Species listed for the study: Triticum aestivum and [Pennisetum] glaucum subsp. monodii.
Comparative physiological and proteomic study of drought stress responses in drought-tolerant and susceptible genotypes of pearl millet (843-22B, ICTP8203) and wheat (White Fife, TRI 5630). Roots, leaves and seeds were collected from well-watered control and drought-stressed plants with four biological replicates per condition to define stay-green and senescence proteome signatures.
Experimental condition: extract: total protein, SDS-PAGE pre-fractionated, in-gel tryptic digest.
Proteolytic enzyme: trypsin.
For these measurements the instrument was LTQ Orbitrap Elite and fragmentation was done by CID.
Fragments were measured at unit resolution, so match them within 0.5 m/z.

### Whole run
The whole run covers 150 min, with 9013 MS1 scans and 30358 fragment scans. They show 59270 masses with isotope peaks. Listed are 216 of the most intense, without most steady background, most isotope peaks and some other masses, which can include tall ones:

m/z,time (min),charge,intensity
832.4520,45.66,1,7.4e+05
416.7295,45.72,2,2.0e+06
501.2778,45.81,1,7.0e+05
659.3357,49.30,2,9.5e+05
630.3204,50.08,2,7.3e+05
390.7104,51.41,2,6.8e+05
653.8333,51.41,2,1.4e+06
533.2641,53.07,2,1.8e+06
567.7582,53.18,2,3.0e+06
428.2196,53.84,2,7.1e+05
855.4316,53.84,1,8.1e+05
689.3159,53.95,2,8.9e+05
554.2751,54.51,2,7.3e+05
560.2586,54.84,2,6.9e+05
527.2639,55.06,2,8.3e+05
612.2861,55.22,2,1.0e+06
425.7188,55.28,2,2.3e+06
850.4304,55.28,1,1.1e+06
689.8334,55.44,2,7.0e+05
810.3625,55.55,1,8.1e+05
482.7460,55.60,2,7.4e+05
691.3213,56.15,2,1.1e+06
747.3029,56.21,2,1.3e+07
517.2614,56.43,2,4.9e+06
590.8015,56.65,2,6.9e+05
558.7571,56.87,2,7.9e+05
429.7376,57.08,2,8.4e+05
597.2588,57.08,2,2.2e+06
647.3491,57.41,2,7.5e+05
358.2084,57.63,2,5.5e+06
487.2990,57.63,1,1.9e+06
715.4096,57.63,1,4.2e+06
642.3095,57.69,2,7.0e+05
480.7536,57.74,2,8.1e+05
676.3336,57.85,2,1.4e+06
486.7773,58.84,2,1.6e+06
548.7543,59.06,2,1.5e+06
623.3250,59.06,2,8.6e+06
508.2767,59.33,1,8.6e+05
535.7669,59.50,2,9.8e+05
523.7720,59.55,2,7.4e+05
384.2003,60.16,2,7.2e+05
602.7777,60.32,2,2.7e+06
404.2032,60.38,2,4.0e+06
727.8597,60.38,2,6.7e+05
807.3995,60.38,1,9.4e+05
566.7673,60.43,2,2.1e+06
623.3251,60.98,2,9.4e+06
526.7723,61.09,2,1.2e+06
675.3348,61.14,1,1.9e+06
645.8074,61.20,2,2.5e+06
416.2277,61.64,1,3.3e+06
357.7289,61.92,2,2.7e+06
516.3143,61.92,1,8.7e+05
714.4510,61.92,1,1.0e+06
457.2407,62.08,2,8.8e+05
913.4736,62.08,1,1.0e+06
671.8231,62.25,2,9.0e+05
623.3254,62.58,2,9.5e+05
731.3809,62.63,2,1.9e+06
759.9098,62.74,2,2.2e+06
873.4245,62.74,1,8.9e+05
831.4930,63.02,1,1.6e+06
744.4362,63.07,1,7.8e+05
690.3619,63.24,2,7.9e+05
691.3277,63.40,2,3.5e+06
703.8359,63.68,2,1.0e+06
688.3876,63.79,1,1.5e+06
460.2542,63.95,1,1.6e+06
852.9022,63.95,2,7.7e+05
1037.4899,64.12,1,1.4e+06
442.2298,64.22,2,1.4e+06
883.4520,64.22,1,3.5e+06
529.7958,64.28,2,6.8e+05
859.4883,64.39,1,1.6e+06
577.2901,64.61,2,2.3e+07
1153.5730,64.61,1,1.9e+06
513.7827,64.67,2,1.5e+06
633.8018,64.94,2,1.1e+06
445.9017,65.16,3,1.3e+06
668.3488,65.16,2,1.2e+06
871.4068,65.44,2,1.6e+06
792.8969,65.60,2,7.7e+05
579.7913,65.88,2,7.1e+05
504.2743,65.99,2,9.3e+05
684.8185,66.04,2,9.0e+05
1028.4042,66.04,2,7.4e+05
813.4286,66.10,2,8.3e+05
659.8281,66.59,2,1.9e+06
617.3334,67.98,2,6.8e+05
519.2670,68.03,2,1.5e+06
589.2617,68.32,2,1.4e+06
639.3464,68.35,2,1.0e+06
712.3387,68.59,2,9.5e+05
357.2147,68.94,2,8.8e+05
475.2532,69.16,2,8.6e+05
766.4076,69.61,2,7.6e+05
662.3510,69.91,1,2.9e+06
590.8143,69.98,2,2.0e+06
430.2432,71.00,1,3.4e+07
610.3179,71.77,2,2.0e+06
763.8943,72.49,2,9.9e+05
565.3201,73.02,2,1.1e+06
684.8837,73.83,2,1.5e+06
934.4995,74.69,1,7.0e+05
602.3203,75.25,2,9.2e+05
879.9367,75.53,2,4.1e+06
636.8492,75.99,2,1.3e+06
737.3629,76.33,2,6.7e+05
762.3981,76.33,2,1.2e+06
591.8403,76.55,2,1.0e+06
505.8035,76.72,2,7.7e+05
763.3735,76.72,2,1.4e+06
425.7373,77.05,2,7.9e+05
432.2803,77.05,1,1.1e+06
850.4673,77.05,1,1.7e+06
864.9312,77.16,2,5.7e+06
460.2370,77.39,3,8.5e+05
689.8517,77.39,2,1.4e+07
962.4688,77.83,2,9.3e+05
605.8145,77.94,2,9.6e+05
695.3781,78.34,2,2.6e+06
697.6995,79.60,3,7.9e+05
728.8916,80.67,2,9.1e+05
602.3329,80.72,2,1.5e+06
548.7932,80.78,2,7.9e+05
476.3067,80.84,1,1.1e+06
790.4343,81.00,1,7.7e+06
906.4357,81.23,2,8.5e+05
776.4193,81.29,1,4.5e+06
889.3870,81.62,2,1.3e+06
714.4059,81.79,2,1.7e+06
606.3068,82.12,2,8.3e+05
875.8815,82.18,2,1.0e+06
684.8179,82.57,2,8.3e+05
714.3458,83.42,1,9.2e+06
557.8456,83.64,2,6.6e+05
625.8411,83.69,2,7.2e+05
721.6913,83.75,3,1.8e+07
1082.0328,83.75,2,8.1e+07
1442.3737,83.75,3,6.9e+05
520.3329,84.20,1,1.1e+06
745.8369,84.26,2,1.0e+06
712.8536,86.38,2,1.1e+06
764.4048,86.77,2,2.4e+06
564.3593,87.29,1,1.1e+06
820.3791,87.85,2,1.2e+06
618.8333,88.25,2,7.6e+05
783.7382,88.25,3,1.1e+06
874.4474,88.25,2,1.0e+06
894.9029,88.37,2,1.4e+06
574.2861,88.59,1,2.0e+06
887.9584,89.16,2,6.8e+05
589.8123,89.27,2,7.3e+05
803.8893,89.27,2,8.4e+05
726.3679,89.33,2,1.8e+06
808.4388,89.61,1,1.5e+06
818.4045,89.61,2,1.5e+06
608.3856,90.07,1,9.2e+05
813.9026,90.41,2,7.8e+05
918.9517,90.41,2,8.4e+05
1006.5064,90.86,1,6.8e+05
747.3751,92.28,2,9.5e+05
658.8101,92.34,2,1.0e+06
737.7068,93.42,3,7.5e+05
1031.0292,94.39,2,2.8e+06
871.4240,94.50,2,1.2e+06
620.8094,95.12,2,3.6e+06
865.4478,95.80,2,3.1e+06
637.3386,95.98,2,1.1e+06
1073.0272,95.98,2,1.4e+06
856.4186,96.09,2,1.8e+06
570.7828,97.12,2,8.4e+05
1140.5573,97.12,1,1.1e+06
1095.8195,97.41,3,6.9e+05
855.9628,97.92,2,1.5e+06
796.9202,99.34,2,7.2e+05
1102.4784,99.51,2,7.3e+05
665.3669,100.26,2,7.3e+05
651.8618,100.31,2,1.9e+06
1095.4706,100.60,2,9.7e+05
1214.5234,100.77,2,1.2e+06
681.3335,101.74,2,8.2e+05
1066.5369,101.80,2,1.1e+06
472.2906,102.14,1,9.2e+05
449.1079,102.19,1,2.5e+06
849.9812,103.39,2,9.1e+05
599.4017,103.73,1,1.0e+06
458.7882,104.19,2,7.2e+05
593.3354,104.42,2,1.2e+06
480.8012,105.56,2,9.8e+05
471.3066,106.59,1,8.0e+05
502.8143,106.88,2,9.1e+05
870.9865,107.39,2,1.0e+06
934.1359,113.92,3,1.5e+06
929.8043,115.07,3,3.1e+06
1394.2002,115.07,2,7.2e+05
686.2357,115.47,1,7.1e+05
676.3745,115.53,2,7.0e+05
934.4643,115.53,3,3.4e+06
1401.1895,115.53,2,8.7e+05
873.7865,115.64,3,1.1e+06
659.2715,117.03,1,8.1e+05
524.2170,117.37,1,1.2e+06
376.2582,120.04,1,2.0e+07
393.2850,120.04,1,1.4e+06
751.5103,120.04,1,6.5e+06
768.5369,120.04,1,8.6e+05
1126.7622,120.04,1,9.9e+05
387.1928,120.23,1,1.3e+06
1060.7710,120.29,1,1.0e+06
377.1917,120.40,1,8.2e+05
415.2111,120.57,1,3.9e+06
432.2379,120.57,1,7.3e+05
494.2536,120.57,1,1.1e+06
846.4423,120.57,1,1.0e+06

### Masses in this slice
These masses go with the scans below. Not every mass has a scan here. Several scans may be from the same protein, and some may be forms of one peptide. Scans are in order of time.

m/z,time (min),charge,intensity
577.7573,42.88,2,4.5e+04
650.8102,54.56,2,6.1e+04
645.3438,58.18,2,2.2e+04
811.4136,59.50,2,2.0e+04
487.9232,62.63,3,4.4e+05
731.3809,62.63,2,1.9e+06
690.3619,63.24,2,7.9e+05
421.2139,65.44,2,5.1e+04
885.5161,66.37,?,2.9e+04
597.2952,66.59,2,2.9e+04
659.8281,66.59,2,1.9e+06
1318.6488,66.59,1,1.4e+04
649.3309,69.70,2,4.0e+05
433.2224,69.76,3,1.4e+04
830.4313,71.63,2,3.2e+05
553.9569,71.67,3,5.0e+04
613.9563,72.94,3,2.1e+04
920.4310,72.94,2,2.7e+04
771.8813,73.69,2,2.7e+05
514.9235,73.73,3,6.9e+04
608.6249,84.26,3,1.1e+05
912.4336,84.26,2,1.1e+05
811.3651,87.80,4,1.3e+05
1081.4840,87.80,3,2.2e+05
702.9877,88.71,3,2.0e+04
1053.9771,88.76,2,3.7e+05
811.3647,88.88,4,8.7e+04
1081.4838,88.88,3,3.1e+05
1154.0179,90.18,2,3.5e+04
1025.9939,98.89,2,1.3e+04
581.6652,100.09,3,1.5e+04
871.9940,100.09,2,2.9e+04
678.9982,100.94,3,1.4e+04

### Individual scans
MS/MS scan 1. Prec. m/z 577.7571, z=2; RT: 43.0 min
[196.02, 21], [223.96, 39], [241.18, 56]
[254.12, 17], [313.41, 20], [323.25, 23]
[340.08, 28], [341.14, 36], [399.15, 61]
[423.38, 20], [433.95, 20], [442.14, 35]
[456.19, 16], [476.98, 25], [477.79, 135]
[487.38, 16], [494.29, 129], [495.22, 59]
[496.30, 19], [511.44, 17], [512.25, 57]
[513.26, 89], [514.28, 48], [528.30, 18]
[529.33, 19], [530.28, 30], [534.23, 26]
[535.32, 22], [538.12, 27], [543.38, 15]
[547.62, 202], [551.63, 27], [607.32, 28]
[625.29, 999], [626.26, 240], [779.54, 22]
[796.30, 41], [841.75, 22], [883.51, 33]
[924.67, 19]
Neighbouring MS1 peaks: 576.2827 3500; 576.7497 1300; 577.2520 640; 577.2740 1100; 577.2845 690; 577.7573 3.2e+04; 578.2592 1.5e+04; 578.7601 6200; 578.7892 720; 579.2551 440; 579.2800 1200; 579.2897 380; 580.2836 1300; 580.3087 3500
Identified fragments:
ion	m/z
y4	399.15
y6	625.29
y8	883.51
y8²⁺	442.14
y9²⁺	477.79
b5	530.28
y6-H2O	607.32
b3-H2O	254.12
b4-H2O	341.14
b5-H2O	512.25
b5-NH3 or y10²⁺	513.26
y6 M+1	626.26
Interpretation: EAASK[Carbamyl]PEGEGH (probable)
From: 14-3-3 protein (LOC123090846, L0GED8, Triticum aestivum)

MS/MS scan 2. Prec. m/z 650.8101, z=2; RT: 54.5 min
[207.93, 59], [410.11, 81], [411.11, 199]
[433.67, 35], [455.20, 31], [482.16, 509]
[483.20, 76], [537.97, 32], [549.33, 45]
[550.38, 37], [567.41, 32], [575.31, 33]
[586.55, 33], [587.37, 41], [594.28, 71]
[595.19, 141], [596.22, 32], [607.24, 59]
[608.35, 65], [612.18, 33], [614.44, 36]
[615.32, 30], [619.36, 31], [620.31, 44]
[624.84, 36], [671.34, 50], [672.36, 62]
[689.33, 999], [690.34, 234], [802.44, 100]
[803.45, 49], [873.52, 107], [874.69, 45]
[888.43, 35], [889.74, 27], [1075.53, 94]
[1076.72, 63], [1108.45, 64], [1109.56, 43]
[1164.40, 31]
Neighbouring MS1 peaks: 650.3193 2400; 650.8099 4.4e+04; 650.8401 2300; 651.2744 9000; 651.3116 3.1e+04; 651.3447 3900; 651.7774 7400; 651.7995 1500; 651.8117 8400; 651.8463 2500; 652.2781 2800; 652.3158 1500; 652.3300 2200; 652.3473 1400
Identified fragments:
ion	m/z
y6	689.33
y7	802.44
y8	873.52
y10	1075.53
b6	612.18
y5-NH3	575.31
y6-H2O	671.34
y6-NH3	672.36
b4-H2O	410.11
b4-NH3	411.11
b5-NH3	482.16
b6-H2O	594.28
b6-NH3	595.19
b11-H2O	1108.45
b5-NH3 M+1	483.20
b6-NH3 M+1	596.22
y6 M+1	690.34
y7 M+1	803.45
y8 M+1	874.69
y10 M+1	1076.72
Interpretation: QPSDALPTNSDR (probable)

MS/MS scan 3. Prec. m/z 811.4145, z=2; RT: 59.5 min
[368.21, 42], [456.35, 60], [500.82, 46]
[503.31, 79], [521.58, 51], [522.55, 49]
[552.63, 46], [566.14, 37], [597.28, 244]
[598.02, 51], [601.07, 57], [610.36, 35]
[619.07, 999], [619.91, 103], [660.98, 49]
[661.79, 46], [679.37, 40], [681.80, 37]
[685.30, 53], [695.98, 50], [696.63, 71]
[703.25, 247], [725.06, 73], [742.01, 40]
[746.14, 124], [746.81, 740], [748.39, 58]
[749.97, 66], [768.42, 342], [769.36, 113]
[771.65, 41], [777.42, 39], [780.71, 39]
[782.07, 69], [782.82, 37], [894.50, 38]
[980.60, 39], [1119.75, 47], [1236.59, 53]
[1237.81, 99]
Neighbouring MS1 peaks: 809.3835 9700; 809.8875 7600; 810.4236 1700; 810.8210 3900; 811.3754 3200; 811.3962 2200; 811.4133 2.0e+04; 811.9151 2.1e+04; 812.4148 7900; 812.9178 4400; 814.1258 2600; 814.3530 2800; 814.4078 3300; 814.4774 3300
Identified fragments: nothing assigned
Interpretation: unknown

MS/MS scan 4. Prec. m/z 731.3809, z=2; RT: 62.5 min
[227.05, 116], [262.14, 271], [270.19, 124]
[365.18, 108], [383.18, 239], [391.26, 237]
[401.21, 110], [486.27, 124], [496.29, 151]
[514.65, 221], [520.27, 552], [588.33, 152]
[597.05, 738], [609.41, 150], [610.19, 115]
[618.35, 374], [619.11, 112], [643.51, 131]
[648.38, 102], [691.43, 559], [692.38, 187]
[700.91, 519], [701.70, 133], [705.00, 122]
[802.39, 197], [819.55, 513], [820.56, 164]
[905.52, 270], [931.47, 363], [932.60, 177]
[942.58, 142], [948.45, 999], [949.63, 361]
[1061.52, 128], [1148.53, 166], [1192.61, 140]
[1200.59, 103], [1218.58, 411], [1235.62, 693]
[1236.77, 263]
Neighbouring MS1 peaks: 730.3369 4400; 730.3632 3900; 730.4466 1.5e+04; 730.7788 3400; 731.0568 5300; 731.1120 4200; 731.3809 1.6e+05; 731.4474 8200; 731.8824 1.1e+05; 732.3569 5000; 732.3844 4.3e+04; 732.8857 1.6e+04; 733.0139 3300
Identified fragments:
ion	m/z
y2	262.14
y3	391.26
y4	520.27
y5	691.43
y6	819.55
y7	948.45
y8	1061.52
y9	1148.53
y10	1235.62
y10²⁺	618.35
b4	401.21
b6	643.51
b8	942.58
b10	1200.59
y6-NH3	802.39
y7-NH3	931.47
y10-NH3	1218.58
y10-H2O²⁺	609.41
b4-H2O	383.18
b5-H2O	496.29
a5	486.27
y5 M+1	692.38
y6 M+1	820.56
y7-NH3 M+1	932.60
y7 M+1	949.63
y10 M+1	1236.77
Interpretation: IISSIEQK[Carbamyl]EESR (probable)
From: 14-3-3 protein (LOC123090846, L0GED8, Triticum aestivum)

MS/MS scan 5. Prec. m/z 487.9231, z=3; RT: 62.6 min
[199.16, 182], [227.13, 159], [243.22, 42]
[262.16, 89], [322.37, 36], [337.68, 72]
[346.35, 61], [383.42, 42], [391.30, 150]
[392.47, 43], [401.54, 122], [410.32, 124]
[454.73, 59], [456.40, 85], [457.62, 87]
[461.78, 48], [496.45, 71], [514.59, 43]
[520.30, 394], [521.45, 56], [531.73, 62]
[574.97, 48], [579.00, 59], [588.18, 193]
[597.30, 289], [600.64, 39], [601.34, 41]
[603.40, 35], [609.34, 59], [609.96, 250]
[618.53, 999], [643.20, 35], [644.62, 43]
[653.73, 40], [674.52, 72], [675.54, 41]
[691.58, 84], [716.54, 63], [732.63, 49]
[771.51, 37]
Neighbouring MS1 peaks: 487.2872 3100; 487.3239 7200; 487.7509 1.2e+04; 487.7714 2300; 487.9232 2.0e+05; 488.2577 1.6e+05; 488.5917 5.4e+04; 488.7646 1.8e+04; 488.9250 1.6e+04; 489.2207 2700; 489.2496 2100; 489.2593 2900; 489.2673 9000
Same neutral mass as scan 4, at another charge and at about the same time. Recurring here: that scan's y2, y3, y4, y5 and y10²⁺.
Identified fragments:
ion	m/z
y2	262.16
y3	391.30
y4	520.30
y5	691.58
y6²⁺	410.32
y9²⁺	574.97
y10²⁺	618.53
b2	227.13
b5	514.59
b6²⁺	322.37
b7	771.51
b11²⁺	644.62
b5-H2O	496.45
a2	199.16
y6-H2O²⁺ or b4	401.54
y3 M+1	392.47
y4 M+1	521.45
Interpretation: IISSIEQK[Carbamyl]EESR (probable)
From: 14-3-3 protein (LOC123090846, L0GED8, Triticum aestivum)

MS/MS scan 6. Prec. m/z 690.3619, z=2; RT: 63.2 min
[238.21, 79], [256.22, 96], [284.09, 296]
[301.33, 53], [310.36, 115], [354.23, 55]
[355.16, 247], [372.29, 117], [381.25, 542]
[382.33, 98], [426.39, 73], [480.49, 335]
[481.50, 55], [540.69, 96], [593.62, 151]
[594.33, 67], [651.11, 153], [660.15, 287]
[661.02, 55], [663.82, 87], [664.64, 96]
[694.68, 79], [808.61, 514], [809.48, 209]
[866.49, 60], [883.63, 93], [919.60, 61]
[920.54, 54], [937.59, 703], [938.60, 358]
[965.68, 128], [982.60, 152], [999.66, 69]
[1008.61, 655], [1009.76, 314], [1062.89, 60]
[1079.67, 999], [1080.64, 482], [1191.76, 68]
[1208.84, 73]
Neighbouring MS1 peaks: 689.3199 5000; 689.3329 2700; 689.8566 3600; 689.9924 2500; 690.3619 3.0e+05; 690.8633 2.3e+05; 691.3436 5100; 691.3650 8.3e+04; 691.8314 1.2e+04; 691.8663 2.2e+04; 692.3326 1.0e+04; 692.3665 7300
Identified fragments:
ion	m/z
y2	310.36
y3	381.25
y4	480.49
y5	593.62
y6	694.68
y7	808.61
y8	937.59
y9	1008.61
y10	1079.67
y10²⁺	540.69
y11	1208.84
b2	301.33
b3	372.29
b9	999.66
y8-H2O	919.60
y11-NH3	1191.76
b2-NH3	284.09
b3-H2O	354.23
b3-NH3	355.16
b4-NH3	426.39
b8-NH3	883.63
b9-NH3	982.60
y3 M+1	382.33
y4 M+1	481.50
y7 M+1	809.48
y8 M+1	938.60
y9 M+1	1009.76
y10 M+1	1080.64
Interpretation: [Carbamyl]-KEAAENTLVAYK (uncertain); else K[Carbamyl]EAAENTLVAYK (uncertain)
The peaks do not settle the modification site.
From: 14-3-3 protein (LOC123090846, L0GED8, Triticum aestivum)

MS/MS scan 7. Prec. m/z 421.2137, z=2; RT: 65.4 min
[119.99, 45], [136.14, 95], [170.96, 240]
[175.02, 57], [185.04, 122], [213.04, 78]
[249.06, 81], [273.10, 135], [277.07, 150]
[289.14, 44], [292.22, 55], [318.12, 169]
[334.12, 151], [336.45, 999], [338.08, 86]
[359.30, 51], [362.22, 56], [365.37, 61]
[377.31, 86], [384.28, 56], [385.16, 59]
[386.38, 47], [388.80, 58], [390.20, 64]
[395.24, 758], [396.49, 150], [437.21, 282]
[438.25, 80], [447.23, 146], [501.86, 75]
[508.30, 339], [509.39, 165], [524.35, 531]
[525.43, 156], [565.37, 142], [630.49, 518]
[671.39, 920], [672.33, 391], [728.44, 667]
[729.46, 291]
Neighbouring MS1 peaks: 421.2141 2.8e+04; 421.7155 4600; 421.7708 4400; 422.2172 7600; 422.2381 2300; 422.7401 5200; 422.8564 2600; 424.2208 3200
Identified fragments:
ion	m/z
y1	175.02
y2	338.08
y3	395.24
y4	524.35
y5	671.39
y5²⁺	336.45
y6	728.44
b2	170.96
b3	318.12
b4	447.23
y3-H2O	377.31
Imm-F	119.99
Imm-Y	136.14
y4 M+1	525.43
y5 M+1	672.33
y6 M+1	729.46
Interpretation: LGFEGYR (secure)
From: a variant or close relative of Glutamate decarboxylase (CFC21_045377, A0A9R1FSF3, Triticum aestivum)

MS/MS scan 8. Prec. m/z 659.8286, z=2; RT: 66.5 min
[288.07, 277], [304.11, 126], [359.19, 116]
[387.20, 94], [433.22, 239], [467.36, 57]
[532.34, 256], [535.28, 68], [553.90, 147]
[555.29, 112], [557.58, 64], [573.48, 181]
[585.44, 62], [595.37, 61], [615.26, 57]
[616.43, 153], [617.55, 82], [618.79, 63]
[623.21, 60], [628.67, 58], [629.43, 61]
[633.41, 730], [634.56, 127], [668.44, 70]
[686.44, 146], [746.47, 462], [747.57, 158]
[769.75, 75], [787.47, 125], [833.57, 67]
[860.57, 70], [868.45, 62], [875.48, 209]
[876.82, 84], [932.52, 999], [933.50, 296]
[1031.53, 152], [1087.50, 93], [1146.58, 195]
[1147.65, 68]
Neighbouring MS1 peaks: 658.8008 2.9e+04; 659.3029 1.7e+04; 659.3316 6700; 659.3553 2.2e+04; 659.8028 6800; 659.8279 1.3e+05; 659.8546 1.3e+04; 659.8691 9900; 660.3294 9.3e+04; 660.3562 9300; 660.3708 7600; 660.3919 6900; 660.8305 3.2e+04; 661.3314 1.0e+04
Identified fragments:
ion	m/z
y2	304.11
y3	433.22
y4	532.34
y5	633.41
y6	746.47
y7	875.48
y8	932.52
y9	1031.53
y10	1146.58
b3	288.07
b4	387.20
b7	686.44
b8	787.47
y5-H2O	615.26
y5-NH3	616.43
b6-H2O	555.29
b7-H2O	668.44
b9-H2O	868.45
a4	359.19
y5-NH3 M+1	617.55
y5 M+1	634.56
y6 M+1	747.57
y8 M+1	933.50
y10 M+1	1147.65
Interpretation: TADVGELTVEER (secure)
From: 14-3-3 protein (LOC123090846, L0GED8, Triticum aestivum)

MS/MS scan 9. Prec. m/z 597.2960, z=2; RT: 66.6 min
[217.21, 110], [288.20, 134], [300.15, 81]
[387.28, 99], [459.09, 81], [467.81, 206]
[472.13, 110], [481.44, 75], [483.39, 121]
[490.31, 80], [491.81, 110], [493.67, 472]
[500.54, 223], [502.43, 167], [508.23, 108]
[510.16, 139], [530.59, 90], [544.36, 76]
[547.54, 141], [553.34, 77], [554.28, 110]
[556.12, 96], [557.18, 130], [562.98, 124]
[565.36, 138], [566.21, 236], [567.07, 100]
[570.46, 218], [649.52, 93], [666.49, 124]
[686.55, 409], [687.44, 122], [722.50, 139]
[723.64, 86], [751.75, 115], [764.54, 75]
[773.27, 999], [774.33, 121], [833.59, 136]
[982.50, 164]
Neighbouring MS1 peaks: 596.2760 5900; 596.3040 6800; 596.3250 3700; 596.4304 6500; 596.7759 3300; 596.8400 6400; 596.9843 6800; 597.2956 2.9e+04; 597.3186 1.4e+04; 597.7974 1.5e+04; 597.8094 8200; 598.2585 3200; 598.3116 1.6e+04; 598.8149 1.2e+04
Identified fragments:
ion	m/z
y2	288.20
y3	387.28
y4	500.54
y6	686.55
y7	833.59
y8²⁺	467.81
b5	508.23
b6	565.36
y4-NH3	483.39
b5-H2O	490.31
y6 M+1	687.44
Interpretation: DGSTM[Oxidation]GEIVLR (probable)
From: 4-coumarate--CoA ligase (LOC123130022, A0A3B6NJ62, Triticum aestivum)

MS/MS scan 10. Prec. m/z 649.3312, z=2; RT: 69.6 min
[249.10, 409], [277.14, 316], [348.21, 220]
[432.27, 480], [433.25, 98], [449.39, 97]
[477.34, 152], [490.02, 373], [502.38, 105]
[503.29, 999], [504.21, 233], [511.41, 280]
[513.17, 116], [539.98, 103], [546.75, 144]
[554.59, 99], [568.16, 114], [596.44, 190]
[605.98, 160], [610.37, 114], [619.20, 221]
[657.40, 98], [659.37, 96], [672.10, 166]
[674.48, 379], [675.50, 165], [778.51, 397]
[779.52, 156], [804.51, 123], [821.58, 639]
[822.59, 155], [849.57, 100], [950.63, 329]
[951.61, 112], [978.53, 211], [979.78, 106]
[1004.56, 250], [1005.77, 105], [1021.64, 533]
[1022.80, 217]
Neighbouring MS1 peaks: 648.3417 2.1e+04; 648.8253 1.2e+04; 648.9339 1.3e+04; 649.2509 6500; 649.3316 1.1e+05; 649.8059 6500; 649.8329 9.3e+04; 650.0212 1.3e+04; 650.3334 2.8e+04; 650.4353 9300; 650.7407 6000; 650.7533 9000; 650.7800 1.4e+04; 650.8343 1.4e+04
Identified fragments:
ion	m/z
y4	432.27
y5	503.29
y6	674.48
y7	821.58
y8	950.63
y9	1021.64
y9²⁺	511.41
y10²⁺	568.16
b2	277.14
b3	348.21
b4	477.34
y6-NH3	657.40
y7-NH3	804.51
y9-NH3	1004.56
b6-NH3	778.51
b7-NH3	849.57
a2	249.10
a4	449.39
y4 M+1	433.25
y5 M+1	504.21
y6 M+1	675.50
b6-NH3 M+1	779.52
y7 M+1	822.59
y8 M+1	951.61
y9 M+1	1022.80
Interpretation: YLAEFK[Carbamyl]AGAER (probable)
From: 14-3-3 protein (LOC123090846, L0GED8, Triticum aestivum)

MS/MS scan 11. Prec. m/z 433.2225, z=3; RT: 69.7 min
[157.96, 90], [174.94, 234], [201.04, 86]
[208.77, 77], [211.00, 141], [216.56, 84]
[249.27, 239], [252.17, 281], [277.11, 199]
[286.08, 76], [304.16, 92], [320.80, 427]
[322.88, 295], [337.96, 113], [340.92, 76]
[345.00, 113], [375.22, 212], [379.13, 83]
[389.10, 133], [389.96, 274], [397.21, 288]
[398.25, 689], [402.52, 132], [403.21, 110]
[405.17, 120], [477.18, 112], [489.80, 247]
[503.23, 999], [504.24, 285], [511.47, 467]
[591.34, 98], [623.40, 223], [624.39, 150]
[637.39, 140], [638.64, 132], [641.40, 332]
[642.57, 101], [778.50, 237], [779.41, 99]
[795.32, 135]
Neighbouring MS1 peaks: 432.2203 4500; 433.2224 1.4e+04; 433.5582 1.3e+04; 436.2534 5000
The same neutral mass as scan 10, in a different charge state and at about the same time. Recurring here: scan 10's b2, b4, y5 and y9²⁺.
Identified fragments:
ion	m/z
y2	304.16
y3	375.22
y4²⁺	216.56
y5	503.23
y5²⁺	252.17
y6²⁺	337.96
y9²⁺	511.47
y10³⁺	379.13
b2	277.11
b4	477.18
b6	795.32
b6²⁺	398.25
y2-H2O	286.08
a2	249.27
y5 M+1	504.24
Interpretation: YLAEFK[Carbamyl]AGAER (probable)
From: 14-3-3 protein (LOC123090846, L0GED8, Triticum aestivum)

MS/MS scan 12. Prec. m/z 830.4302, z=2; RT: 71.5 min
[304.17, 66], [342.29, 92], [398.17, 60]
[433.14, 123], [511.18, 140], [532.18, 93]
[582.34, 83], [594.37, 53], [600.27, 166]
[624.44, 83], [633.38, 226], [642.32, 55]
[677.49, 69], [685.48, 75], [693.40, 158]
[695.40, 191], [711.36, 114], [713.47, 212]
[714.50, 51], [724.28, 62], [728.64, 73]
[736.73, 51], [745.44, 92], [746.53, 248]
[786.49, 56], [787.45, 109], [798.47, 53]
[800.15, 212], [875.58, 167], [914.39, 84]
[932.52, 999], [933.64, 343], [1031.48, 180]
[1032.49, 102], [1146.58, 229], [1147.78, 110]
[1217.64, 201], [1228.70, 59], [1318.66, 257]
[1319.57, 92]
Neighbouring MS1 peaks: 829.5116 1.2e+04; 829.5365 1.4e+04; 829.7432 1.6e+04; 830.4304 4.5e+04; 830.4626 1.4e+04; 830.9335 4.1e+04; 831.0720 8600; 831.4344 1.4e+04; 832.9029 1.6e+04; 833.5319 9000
Relative to scan 8, the neutral mass is about 341.20 Da heavier. The peaks in common include scan 8's y3, y4, y5, y6, y7, y8, y9 and y10.
Identified fragments:
ion	m/z
y2	304.17
y3	433.14
y4	532.18
y5	633.38
y6	746.53
y7	875.58
y8	932.52
y9	1031.48
y10	1146.58
y11	1217.64
y12	1318.66
y13²⁺	745.44
b3	342.29
b9	914.39
b7-NH3	711.36
y8 M+1	933.64
y9 M+1	1032.49
y12 M+1	1319.57
Interpretation: VAK[Carbamyl]TADVGELTVEER (probable)
From: 14-3-3 protein (LOC123090846, L0GED8, Triticum aestivum)

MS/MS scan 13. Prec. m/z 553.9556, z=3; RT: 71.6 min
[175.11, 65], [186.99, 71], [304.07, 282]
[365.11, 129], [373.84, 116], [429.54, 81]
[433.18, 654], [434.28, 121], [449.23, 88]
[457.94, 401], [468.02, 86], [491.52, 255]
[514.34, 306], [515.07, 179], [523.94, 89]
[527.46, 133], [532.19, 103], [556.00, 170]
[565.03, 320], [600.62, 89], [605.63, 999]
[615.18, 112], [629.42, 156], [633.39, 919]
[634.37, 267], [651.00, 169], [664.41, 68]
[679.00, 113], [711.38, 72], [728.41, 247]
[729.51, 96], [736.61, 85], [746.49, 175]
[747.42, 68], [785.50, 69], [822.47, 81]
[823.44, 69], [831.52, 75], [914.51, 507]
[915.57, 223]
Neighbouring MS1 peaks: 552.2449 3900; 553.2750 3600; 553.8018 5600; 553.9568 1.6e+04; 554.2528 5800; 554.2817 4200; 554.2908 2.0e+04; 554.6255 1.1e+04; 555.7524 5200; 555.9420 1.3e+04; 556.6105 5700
Identified fragments:
ion	m/z
y1	175.11
y2	304.07
y3	433.18
y4	532.19
y5	633.39
y6	746.49
y6²⁺	373.84
b6	629.42
b7	728.41
b8	785.50
b9	914.51
b9²⁺	457.94
b11²⁺	565.03
b13²⁺	679.00
y12-H2O²⁺	651.00
y13-H2O²⁺	736.61
b7-NH3	711.38
b11-H2O²⁺	556.00
b12-H2O²⁺	605.63
b5 or b10²⁺	514.34
y3 M+1	434.28
y5 M+1	634.37
b7 M+1	729.51
y6 M+1	747.42
b9 M+1	915.57
Interpretation: VAK[Carbamyl]TADVGELTVEER (uncertain); else [Carbamyl]-VAKTADVGELTVEER (uncertain)
The peaks do not settle the modification site.
From: 14-3-3 protein (LOC123090846, L0GED8, Triticum aestivum)

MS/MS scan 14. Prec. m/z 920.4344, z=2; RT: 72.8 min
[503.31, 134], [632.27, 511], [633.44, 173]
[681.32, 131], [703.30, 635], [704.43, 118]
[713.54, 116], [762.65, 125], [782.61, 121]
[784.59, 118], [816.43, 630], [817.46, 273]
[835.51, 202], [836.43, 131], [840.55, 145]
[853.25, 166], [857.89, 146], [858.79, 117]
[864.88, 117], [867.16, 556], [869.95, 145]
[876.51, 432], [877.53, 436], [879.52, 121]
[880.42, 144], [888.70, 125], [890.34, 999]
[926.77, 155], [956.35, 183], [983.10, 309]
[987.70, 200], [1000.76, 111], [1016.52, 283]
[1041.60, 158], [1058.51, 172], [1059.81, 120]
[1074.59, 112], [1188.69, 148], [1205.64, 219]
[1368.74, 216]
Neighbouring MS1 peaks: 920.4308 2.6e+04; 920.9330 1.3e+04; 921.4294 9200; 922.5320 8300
Identified fragments:
ion	m/z
y4	503.31
y5	632.27
y6	703.30
y7	816.43
y9	1058.51
y10	1205.64
y11	1368.74
b7	853.25
y5 M+1	633.44
y6 M+1	704.43
y7 M+1	817.46
Interpretation: EENVYM[Oxidation]AK[Carbamyl]LAEQAER (probable)
From: 14-3-3 protein (LOC123090846, L0GED8, Triticum aestivum)

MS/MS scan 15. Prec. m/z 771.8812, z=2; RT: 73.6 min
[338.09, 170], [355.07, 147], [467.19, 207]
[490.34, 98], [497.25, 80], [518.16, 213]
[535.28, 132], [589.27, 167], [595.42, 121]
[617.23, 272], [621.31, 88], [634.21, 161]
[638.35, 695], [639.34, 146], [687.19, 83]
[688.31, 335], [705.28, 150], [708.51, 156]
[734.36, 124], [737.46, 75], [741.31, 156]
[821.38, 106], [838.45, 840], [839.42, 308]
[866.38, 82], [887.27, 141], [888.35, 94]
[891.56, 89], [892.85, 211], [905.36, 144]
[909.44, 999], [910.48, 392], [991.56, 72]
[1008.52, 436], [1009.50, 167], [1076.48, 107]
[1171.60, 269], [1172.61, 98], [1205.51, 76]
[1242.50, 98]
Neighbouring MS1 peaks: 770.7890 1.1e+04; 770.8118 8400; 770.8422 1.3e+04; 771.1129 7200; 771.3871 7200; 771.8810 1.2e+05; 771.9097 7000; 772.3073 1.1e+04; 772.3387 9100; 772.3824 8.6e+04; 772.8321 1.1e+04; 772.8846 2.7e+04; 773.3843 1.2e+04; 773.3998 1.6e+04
Identified fragments:
ion	m/z
y2	338.09
y3	467.19
y4	638.35
y6	838.45
y7	909.44
y8	1008.52
y9	1171.60
y10	1242.50
b5	535.28
b6	634.21
b7	705.28
b9	905.36
b10	1076.48
b11	1205.51
y4-NH3	621.31
y6-NH3	821.38
y8-NH3	991.56
b4-NH3	355.07
b5-NH3	518.16
b6-NH3	617.23
b7-H2O	687.19
b7-NH3	688.31
y5-NH3 or y12-H2O²⁺	734.36
y4 M+1	639.34
y6 M+1	839.42
y7 M+1	910.48
y8 M+1	1009.50
y9 M+1	1172.61
Interpretation: GNEAYVASIK[Carbamyl]EYR (probable)
From: 14-3-3 protein (LOC123090846, L0GED8, Triticum aestivum)

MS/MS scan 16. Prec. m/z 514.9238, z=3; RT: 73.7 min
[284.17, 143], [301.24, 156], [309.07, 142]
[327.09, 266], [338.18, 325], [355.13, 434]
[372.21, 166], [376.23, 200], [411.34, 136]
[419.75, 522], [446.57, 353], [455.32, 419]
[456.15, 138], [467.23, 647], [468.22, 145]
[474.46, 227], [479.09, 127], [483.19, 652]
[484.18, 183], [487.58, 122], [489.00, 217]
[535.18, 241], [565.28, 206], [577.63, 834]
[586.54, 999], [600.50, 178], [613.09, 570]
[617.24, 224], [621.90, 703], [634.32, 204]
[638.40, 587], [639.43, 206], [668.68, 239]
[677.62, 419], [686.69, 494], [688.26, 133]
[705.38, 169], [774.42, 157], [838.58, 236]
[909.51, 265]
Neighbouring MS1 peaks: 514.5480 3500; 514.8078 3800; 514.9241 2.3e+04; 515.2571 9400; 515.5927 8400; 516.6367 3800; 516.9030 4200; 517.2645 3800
The same neutral mass as scan 15, at another charge and at about the same time. Shared peaks include scan 15's b5, b6, b7, y2, y3, y4, y6 and y7.
Identified fragments:
ion	m/z
y2	338.18
y3	467.23
y4	638.40
y5²⁺	376.23
y6	838.58
y6²⁺	419.75
y7	909.51
y7²⁺	455.32
y9²⁺	586.54
y10²⁺	621.90
y11²⁺	686.69
b3	301.24
b4	372.21
b5	535.18
b6	634.32
b7	705.38
b3-NH3	284.17
b4-NH3	355.13
b6-NH3	617.24
y3 M+1	468.22
y4 M+1	639.43
Interpretation: GNEAYVASIK[Carbamyl]EYR (probable)
From: 14-3-3 protein (LOC123090846, L0GED8, Triticum aestivum)

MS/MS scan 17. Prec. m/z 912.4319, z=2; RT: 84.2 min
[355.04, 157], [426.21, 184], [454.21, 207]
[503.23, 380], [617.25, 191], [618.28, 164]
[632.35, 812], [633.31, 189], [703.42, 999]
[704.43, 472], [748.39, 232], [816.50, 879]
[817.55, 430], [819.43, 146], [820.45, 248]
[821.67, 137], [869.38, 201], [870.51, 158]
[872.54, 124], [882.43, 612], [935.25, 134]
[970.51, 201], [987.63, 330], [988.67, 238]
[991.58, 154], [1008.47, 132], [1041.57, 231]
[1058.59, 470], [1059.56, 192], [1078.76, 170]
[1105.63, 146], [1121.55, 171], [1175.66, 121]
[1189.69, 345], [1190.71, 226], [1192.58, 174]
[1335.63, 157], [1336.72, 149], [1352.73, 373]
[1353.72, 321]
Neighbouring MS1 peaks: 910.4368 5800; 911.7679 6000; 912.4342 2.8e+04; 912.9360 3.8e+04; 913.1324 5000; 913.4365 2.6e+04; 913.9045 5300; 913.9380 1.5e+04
Against scan 14, this peptide measures about 16.00 Da lighter. Shared peaks include scan 14's y4, y5, y6, y7 and y9. Moved by the same mass: scan 14's y10 to 1189.69, y11 to 1352.73.
Identified fragments:
ion	m/z
y4	503.23
y5	632.35
y6	703.42
y7	816.50
y8	987.63
y9	1058.59
y10	1189.69
y11	1352.73
b8	1008.47
b9	1121.55
b10	1192.58
y8-NH3	970.51
y9-NH3	1041.57
y11-NH3	1335.63
b3-H2O	355.04
b4-H2O	454.21
b5-H2O	617.25
b6-H2O	748.39
b7-H2O	819.43
b7-NH3	820.45
b10-NH3	1175.66
y5 M+1	633.31
y6 M+1	704.43
y7 M+1	817.55
y8 M+1	988.67
y9 M+1	1059.56
y10 M+1	1190.71
y11-NH3 M+1	1336.72
y11 M+1	1353.72
Interpretation: EENVYMAK[Carbamyl]LAEQAER (probable)
From: 14-3-3 protein (LOC123090846, L0GED8, Triticum aestivum)

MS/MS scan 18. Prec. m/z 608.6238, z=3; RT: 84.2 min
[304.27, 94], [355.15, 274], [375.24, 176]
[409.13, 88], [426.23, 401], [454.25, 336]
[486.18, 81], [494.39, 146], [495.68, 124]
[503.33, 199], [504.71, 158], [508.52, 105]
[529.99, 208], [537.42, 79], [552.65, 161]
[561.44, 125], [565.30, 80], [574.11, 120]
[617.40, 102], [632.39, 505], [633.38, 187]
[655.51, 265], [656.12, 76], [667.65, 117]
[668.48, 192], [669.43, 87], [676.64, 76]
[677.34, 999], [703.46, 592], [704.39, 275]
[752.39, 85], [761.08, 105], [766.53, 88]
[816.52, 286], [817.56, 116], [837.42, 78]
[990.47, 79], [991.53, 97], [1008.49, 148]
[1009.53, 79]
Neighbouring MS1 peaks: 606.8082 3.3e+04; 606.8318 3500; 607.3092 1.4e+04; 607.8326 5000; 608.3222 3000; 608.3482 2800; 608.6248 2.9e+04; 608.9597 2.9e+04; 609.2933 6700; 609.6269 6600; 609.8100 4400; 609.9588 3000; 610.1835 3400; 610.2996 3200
Identified fragments: nothing assigned
Interpretation: no reliable match

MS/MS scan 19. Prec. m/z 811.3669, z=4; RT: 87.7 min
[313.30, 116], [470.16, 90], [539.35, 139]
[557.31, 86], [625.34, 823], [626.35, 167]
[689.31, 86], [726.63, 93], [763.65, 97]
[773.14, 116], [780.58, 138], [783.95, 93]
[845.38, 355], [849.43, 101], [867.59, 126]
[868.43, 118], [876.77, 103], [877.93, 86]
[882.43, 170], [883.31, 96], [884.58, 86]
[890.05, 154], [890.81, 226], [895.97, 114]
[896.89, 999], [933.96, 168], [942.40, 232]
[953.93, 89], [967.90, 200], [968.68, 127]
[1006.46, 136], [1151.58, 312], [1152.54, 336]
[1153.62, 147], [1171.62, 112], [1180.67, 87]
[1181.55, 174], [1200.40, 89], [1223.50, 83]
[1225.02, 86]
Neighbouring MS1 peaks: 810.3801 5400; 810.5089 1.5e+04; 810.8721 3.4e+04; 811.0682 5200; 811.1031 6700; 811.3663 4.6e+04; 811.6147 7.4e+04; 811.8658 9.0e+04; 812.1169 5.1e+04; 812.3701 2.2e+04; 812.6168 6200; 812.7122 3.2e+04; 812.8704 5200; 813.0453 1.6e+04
Identified fragments:
ion	m/z
y6	625.34
y6²⁺	313.30
y18²⁺	942.40
y19²⁺	1006.46
y23²⁺	1200.40
y26³⁺	933.96
b5	557.31
b22²⁺	1180.67
b5-H2O	539.35
b22-H2O²⁺	1171.62
b27³⁺ or y27³⁺	967.90
y6 M+1	626.35
Interpretation: DNLTLWTSDNAEEGGDEIKEAASK[Carbamyl]PEGEGH (outside chance)
From: 14-3-3 protein (LOC123090846, L0GED8, Triticum aestivum), if the peptide is right

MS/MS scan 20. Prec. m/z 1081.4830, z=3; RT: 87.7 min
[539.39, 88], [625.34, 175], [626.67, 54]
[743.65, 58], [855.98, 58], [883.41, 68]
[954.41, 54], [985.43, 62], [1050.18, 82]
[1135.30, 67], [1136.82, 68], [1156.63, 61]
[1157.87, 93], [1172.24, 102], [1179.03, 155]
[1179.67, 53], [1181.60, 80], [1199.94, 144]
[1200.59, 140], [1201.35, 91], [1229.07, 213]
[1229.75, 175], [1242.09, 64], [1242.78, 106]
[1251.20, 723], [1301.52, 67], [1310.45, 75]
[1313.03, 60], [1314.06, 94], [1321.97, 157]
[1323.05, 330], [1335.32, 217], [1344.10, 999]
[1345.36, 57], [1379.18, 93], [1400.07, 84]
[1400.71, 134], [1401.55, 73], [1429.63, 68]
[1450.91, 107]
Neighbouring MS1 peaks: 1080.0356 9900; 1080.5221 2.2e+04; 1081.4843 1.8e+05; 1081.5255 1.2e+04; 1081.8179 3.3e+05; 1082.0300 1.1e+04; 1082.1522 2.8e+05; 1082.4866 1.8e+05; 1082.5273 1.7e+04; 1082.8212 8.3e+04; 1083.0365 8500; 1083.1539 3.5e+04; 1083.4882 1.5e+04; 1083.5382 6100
Identified fragments:
ion	m/z
y6	625.34
y8	883.41
y9	954.41
y22²⁺	1156.63
y23²⁺	1199.94
y26²⁺	1400.07
y27²⁺	1450.91
b5-H2O	539.39
Interpretation: DNLTLWTSDNAEEGGDEIKEAASK[Carbamyl]PEGEGH (outside chance)
From: 14-3-3 protein (LOC123090846, L0GED8, Triticum aestivum), if the peptide is right

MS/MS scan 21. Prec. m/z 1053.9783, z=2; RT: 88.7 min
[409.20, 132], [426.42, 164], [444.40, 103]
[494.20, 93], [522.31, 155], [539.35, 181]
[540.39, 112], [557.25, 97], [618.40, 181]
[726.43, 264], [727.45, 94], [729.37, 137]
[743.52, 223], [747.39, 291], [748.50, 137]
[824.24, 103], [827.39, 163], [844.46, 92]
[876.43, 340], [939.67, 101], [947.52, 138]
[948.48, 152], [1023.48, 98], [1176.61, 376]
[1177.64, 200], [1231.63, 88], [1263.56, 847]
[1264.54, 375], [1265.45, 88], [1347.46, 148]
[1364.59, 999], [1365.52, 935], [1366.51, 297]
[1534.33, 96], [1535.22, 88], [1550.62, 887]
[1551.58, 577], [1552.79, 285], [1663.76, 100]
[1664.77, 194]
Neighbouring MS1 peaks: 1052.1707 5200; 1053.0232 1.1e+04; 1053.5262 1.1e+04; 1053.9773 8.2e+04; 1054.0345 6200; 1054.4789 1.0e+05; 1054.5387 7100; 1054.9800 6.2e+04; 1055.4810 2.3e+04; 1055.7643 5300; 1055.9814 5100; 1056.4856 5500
Identified fragments:
ion	m/z
y6	618.40
y7	747.39
y8	876.43
y9	947.52
y11	1176.61
y12	1263.56
y13	1364.59
y14	1550.62
y15	1663.76
y17²⁺	939.67
b4	444.40
b5	557.25
b6	743.52
b7	844.46
b11	1231.63
y7-H2O	729.37
y10-H2O²⁺	522.31
b4-H2O	426.42
b5-H2O	539.35
b6-NH3	726.43
b7-NH3	827.39
b6-NH3 M+1	727.45
y7 M+1	748.50
y11 M+1	1177.64
y12 M+1	1264.54
y13 M+1	1365.52
y14 M+1	1551.58
Interpretation: DNLTLWTSDNAEEGGDEIK (secure)
From: 14-3-3 protein (LOC123090846, L0GED8, Triticum aestivum)

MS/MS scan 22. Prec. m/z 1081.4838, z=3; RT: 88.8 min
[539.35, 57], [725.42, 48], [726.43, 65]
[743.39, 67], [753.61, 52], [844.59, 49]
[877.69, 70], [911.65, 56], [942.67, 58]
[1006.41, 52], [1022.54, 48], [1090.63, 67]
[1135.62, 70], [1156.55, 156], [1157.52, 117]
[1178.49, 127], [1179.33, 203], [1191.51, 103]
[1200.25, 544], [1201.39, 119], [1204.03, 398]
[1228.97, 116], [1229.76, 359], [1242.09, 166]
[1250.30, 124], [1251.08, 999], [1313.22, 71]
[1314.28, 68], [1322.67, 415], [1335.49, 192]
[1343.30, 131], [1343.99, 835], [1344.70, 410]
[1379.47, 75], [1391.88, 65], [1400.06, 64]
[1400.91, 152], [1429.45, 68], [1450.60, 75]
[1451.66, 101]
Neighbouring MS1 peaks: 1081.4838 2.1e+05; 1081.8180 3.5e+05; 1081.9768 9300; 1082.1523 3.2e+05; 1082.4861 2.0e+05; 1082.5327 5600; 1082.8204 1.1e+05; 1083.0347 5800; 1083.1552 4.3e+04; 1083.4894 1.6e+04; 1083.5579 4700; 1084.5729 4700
Identified fragments:
ion	m/z
y9	911.65
y17²⁺	877.69
y19²⁺	1006.41
y22²⁺	1156.55
y23²⁺	1200.25
y24²⁺	1250.30
y25²⁺	1343.99
y26²⁺	1400.06
y27²⁺	1450.60
b6	743.39
b7	844.59
b5-H2O	539.35
b6-H2O	725.42
b6-NH3	726.43
Interpretation: DNLTLWTSDNAEEGGDEIK[Carbamyl]EAASKPEGEGH (outside chance)
From: 14-3-3 protein (LOC123090846, L0GED8, Triticum aestivum), if the peptide is right

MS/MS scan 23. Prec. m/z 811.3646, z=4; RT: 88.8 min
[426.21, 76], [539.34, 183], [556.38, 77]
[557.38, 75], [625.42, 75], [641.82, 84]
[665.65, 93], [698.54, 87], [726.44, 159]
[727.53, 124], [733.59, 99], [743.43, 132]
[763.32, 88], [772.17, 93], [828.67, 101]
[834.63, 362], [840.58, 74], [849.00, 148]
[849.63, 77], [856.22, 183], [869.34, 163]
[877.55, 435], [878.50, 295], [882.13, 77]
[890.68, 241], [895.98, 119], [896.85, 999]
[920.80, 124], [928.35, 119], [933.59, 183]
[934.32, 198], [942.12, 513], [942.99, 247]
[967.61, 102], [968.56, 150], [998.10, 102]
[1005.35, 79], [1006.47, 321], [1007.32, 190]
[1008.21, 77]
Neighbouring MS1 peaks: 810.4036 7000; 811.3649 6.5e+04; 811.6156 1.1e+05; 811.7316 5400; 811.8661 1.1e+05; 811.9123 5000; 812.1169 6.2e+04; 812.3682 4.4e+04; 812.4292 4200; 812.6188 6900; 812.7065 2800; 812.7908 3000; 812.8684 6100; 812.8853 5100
Identified fragments:
ion	m/z
y6	625.42
y11²⁺	556.38
y12²⁺	641.82
y13²⁺	698.54
y16²⁺	849.00
y17²⁺	877.55
y18²⁺	942.12
y19²⁺	1006.47
y27³⁺	967.61
b6	743.43
b4-H2O	426.21
b5-H2O	539.34
b6-NH3	726.44
Interpretation: DNLTLWTSDNAEEGGDEIK[Carbamyl]EAASKPEGEGH (favoured); else DNLTLWTSDNAEEGGDEIKEAASK[Carbamyl]PEGEGH (outside chance)
The peaks do not settle the modification site.
From: 14-3-3 protein (LOC123090846, L0GED8, Triticum aestivum)

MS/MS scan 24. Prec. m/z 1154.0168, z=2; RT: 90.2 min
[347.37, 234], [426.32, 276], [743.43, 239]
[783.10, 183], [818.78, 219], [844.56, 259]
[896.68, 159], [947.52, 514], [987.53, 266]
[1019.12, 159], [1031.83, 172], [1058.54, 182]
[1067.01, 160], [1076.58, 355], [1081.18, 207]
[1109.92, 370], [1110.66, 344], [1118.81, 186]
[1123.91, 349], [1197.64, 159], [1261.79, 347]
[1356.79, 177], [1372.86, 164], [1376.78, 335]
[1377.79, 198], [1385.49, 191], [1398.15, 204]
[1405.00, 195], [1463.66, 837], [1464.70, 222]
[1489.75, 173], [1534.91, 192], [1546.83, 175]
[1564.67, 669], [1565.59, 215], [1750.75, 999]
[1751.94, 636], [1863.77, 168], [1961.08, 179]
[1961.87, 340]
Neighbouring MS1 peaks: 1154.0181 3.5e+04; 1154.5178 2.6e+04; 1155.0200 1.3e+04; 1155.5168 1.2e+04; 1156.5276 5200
Relative to scan 21, the neutral mass is about 200.08 Da heavier. The peaks in common include that scan's b6 and b7. Moved by the same mass: scan 21's y6 to 818.78 (y8 here), y7 to 947.52 (y9 here), y8 to 1076.58 (y10 here), y11 to 1376.78 (y13 here), y12 to 1463.66 (y14 here).
Identified fragments:
ion	m/z
y3	347.37
y8	818.78
y9	947.52
y10	1076.58
y12	1261.79
y13	1376.78
y14	1463.66
y15	1564.67
y15²⁺	783.10
y16	1750.75
y17	1863.77
b6	743.43
b7	844.56
b13	1489.75
b14	1546.83
b18	1961.08
b20²⁺	1109.92
y10-H2O	1058.54
b4-H2O	426.32
y13 M+1	1377.79
y14 M+1	1464.70
y15 M+1	1565.59
y16 M+1	1751.94
Interpretation: DNLTLWTSDNAEEGGDEIKEA (secure)
From: 14-3-3 protein (LOC123090846, L0GED8, Triticum aestivum)

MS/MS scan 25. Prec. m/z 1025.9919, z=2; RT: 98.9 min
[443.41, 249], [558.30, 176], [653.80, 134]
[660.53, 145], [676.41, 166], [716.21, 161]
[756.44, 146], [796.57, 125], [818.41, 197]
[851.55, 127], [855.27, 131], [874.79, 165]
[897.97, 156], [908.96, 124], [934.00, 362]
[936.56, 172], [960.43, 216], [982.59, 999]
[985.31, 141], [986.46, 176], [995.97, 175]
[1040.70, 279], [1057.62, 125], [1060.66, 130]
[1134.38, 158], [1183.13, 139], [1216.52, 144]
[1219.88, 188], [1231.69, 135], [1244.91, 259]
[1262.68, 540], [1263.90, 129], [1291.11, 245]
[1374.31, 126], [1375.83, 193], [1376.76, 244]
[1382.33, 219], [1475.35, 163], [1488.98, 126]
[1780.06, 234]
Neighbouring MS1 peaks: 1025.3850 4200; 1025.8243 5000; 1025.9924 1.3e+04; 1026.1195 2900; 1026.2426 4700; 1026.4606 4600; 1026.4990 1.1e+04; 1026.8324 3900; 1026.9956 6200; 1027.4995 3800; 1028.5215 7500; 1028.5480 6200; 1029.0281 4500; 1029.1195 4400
Identified fragments:
ion	m/z
y4	443.41
y5	558.30
y7	818.41
y9	1060.66
y11	1262.68
y12	1375.83
y13	1488.98
b6	676.41
y15 or b16	1780.06
Interpretation: EAAYQIISDELM[Oxidation]LDGNPR (probable)
From: Glutamate decarboxylase (CFC21_045377, A0A9R1FSF3, Triticum aestivum)

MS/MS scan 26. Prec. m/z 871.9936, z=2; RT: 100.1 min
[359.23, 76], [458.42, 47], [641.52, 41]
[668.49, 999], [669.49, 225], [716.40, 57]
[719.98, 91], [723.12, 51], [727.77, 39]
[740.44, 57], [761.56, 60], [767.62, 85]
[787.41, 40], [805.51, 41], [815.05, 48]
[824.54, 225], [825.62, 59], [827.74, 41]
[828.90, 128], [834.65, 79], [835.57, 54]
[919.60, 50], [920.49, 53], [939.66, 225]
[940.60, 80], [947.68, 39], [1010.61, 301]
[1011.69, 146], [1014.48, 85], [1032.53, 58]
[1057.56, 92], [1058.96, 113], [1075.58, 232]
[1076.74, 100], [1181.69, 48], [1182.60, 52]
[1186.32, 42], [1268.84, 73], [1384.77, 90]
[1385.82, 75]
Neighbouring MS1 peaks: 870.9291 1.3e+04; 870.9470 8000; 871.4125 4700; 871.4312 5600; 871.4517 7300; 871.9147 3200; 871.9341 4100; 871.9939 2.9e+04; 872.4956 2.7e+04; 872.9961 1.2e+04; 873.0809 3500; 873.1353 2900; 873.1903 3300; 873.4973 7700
Identified fragments:
ion	m/z
y3	359.23
y4	458.42
y6	668.49
y7	767.62
y8	824.54
y9	939.66
y10	1010.61
y11	1181.69
y12	1268.84
b8	919.60
b10	1075.58
b13	1384.77
b6-NH3	716.40
b7-NH3	787.41
b10-H2O	1057.56
y6 M+1	669.49
y8 M+1	825.62
y9 M+1	940.60
y10 M+1	1011.69
b10 M+1	1076.74
b13 M+1	1385.82
Interpretation: FDVLSK[Carbamyl]ADGVPLVAIR (probable)
From: Glutamate decarboxylase (CFC21_045377, A0A9R1FSF3, Triticum aestivum)

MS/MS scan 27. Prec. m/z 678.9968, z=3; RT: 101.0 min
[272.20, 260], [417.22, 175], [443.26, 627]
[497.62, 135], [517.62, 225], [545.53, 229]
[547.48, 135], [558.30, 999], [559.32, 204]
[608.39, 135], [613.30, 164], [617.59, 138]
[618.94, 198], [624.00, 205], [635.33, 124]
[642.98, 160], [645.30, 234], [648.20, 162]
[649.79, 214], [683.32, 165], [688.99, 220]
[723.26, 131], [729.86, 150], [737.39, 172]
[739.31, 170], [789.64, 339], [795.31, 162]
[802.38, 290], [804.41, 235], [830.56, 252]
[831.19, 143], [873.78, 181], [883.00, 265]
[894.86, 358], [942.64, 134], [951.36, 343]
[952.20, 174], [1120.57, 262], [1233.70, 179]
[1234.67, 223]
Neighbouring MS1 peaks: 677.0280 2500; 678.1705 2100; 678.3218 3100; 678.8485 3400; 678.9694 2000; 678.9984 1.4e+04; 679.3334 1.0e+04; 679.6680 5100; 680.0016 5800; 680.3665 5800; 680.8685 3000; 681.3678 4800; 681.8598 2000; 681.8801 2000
Compared with scan 25, the neutral mass is about 16.00 Da lighter. Shared peaks include that scan's y4 and y5. Moved by the same mass: that scan's y7 to 802.38.
Identified fragments:
ion	m/z
y4	443.26
y5	558.30
y7	802.38
y11²⁺	624.00
b7	789.64
b10	1120.57
b11	1233.70
b11²⁺	617.59
b12²⁺	683.32
b13²⁺	739.31
b4-H2O	417.22
b11-H2O²⁺	608.39
y2 or b3	272.20
y5 M+1	559.32
Interpretation: EAAYQIISDELMLDGNPR (probable)
From: Glutamate decarboxylase (CFC21_045377, A0A9R1FSF3, Triticum aestivum)

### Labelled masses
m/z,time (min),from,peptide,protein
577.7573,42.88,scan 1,EAASK[Carbamyl]PEGEGH,14-3-3 protein (L0GED8)
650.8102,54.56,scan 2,QPSDALPTNSDR,-
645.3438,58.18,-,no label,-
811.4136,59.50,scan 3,no label,-
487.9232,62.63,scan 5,IISSIEQK[Carbamyl]EESR,14-3-3 protein (L0GED8)
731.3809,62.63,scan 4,IISSIEQK[Carbamyl]EESR,14-3-3 protein (L0GED8)
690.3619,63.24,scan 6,[Carbamyl]-KEAAENTLVAYK (site uncertain),14-3-3 protein (L0GED8)
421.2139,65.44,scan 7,LGFEGYR,a variant or close relative of Glutamate decarboxylase (A0A9R1FSF3)
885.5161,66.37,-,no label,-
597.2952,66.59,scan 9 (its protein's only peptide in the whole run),DGSTM[Oxidation]GEIVLR,4-coumarate--CoA ligase (A0A3B6NJ62) (rests on one peptide)
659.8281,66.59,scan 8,TADVGELTVEER,14-3-3 protein (L0GED8)
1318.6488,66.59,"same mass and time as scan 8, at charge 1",TADVGELTVEER,14-3-3 protein (L0GED8)
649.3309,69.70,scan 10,YLAEFK[Carbamyl]AGAER,14-3-3 protein (L0GED8)
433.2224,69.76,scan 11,YLAEFK[Carbamyl]AGAER,14-3-3 protein (L0GED8)
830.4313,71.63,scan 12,VAK[Carbamyl]TADVGELTVEER,14-3-3 protein (L0GED8)
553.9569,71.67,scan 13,VAK[Carbamyl]TADVGELTVEER (site uncertain),14-3-3 protein (L0GED8)
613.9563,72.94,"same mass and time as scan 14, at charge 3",EENVYM[Oxidation]AK[Carbamyl]LAEQAER,14-3-3 protein (L0GED8)
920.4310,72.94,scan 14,EENVYM[Oxidation]AK[Carbamyl]LAEQAER,14-3-3 protein (L0GED8)
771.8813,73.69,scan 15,GNEAYVASIK[Carbamyl]EYR,14-3-3 protein (L0GED8)
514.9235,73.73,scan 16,GNEAYVASIK[Carbamyl]EYR,14-3-3 protein (L0GED8)
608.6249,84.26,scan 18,no label,-
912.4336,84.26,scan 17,EENVYMAK[Carbamyl]LAEQAER,14-3-3 protein (L0GED8)
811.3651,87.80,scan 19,DNLTLWTSDNAEEGGDEIKEAASK[Carbamyl]PEGEGH (only a guess),"14-3-3 protein (L0GED8), if the peptide is right"
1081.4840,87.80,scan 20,DNLTLWTSDNAEEGGDEIKEAASK[Carbamyl]PEGEGH (only a guess),"14-3-3 protein (L0GED8), if the peptide is right"
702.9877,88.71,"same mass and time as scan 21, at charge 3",DNLTLWTSDNAEEGGDEIK,14-3-3 protein (L0GED8)
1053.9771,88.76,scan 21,DNLTLWTSDNAEEGGDEIK,14-3-3 protein (L0GED8)
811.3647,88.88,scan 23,DNLTLWTSDNAEEGGDEIK[Carbamyl]EAASKPEGEGH (site uncertain),14-3-3 protein (L0GED8)
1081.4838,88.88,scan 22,DNLTLWTSDNAEEGGDEIK[Carbamyl]EAASKPEGEGH (only a guess),"14-3-3 protein (L0GED8), if the peptide is right"
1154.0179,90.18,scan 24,DNLTLWTSDNAEEGGDEIKEA,14-3-3 protein (L0GED8)
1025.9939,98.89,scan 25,EAAYQIISDELM[Oxidation]LDGNPR,Glutamate decarboxylase (A0A9R1FSF3)
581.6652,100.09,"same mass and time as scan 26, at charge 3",FDVLSK[Carbamyl]ADGVPLVAIR,Glutamate decarboxylase (A0A9R1FSF3)
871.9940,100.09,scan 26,FDVLSK[Carbamyl]ADGVPLVAIR,Glutamate decarboxylase (A0A9R1FSF3)
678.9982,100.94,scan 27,EAAYQIISDELMLDGNPR,Glutamate decarboxylase (A0A9R1FSF3)

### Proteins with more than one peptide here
- Scans 1, 4, 5, 6, 8, 10, 11, 12, 13, 14, 15, 16, 17, 21, 23 and 24: 11 peptides of 14-3-3 protein (LOC123090846, L0GED8, Triticum aestivum). These scans cover residues 9-23, 34-48, 68-92, 137-159 and 232-261 of its 261 residues. Scans 19, 20 and 22 may belong here too.
- Scans 7, 25, 26 and 27: 3 peptides of Glutamate decarboxylase (CFC21_045377, A0A9R1FSF3, Triticum aestivum) or of its close relatives.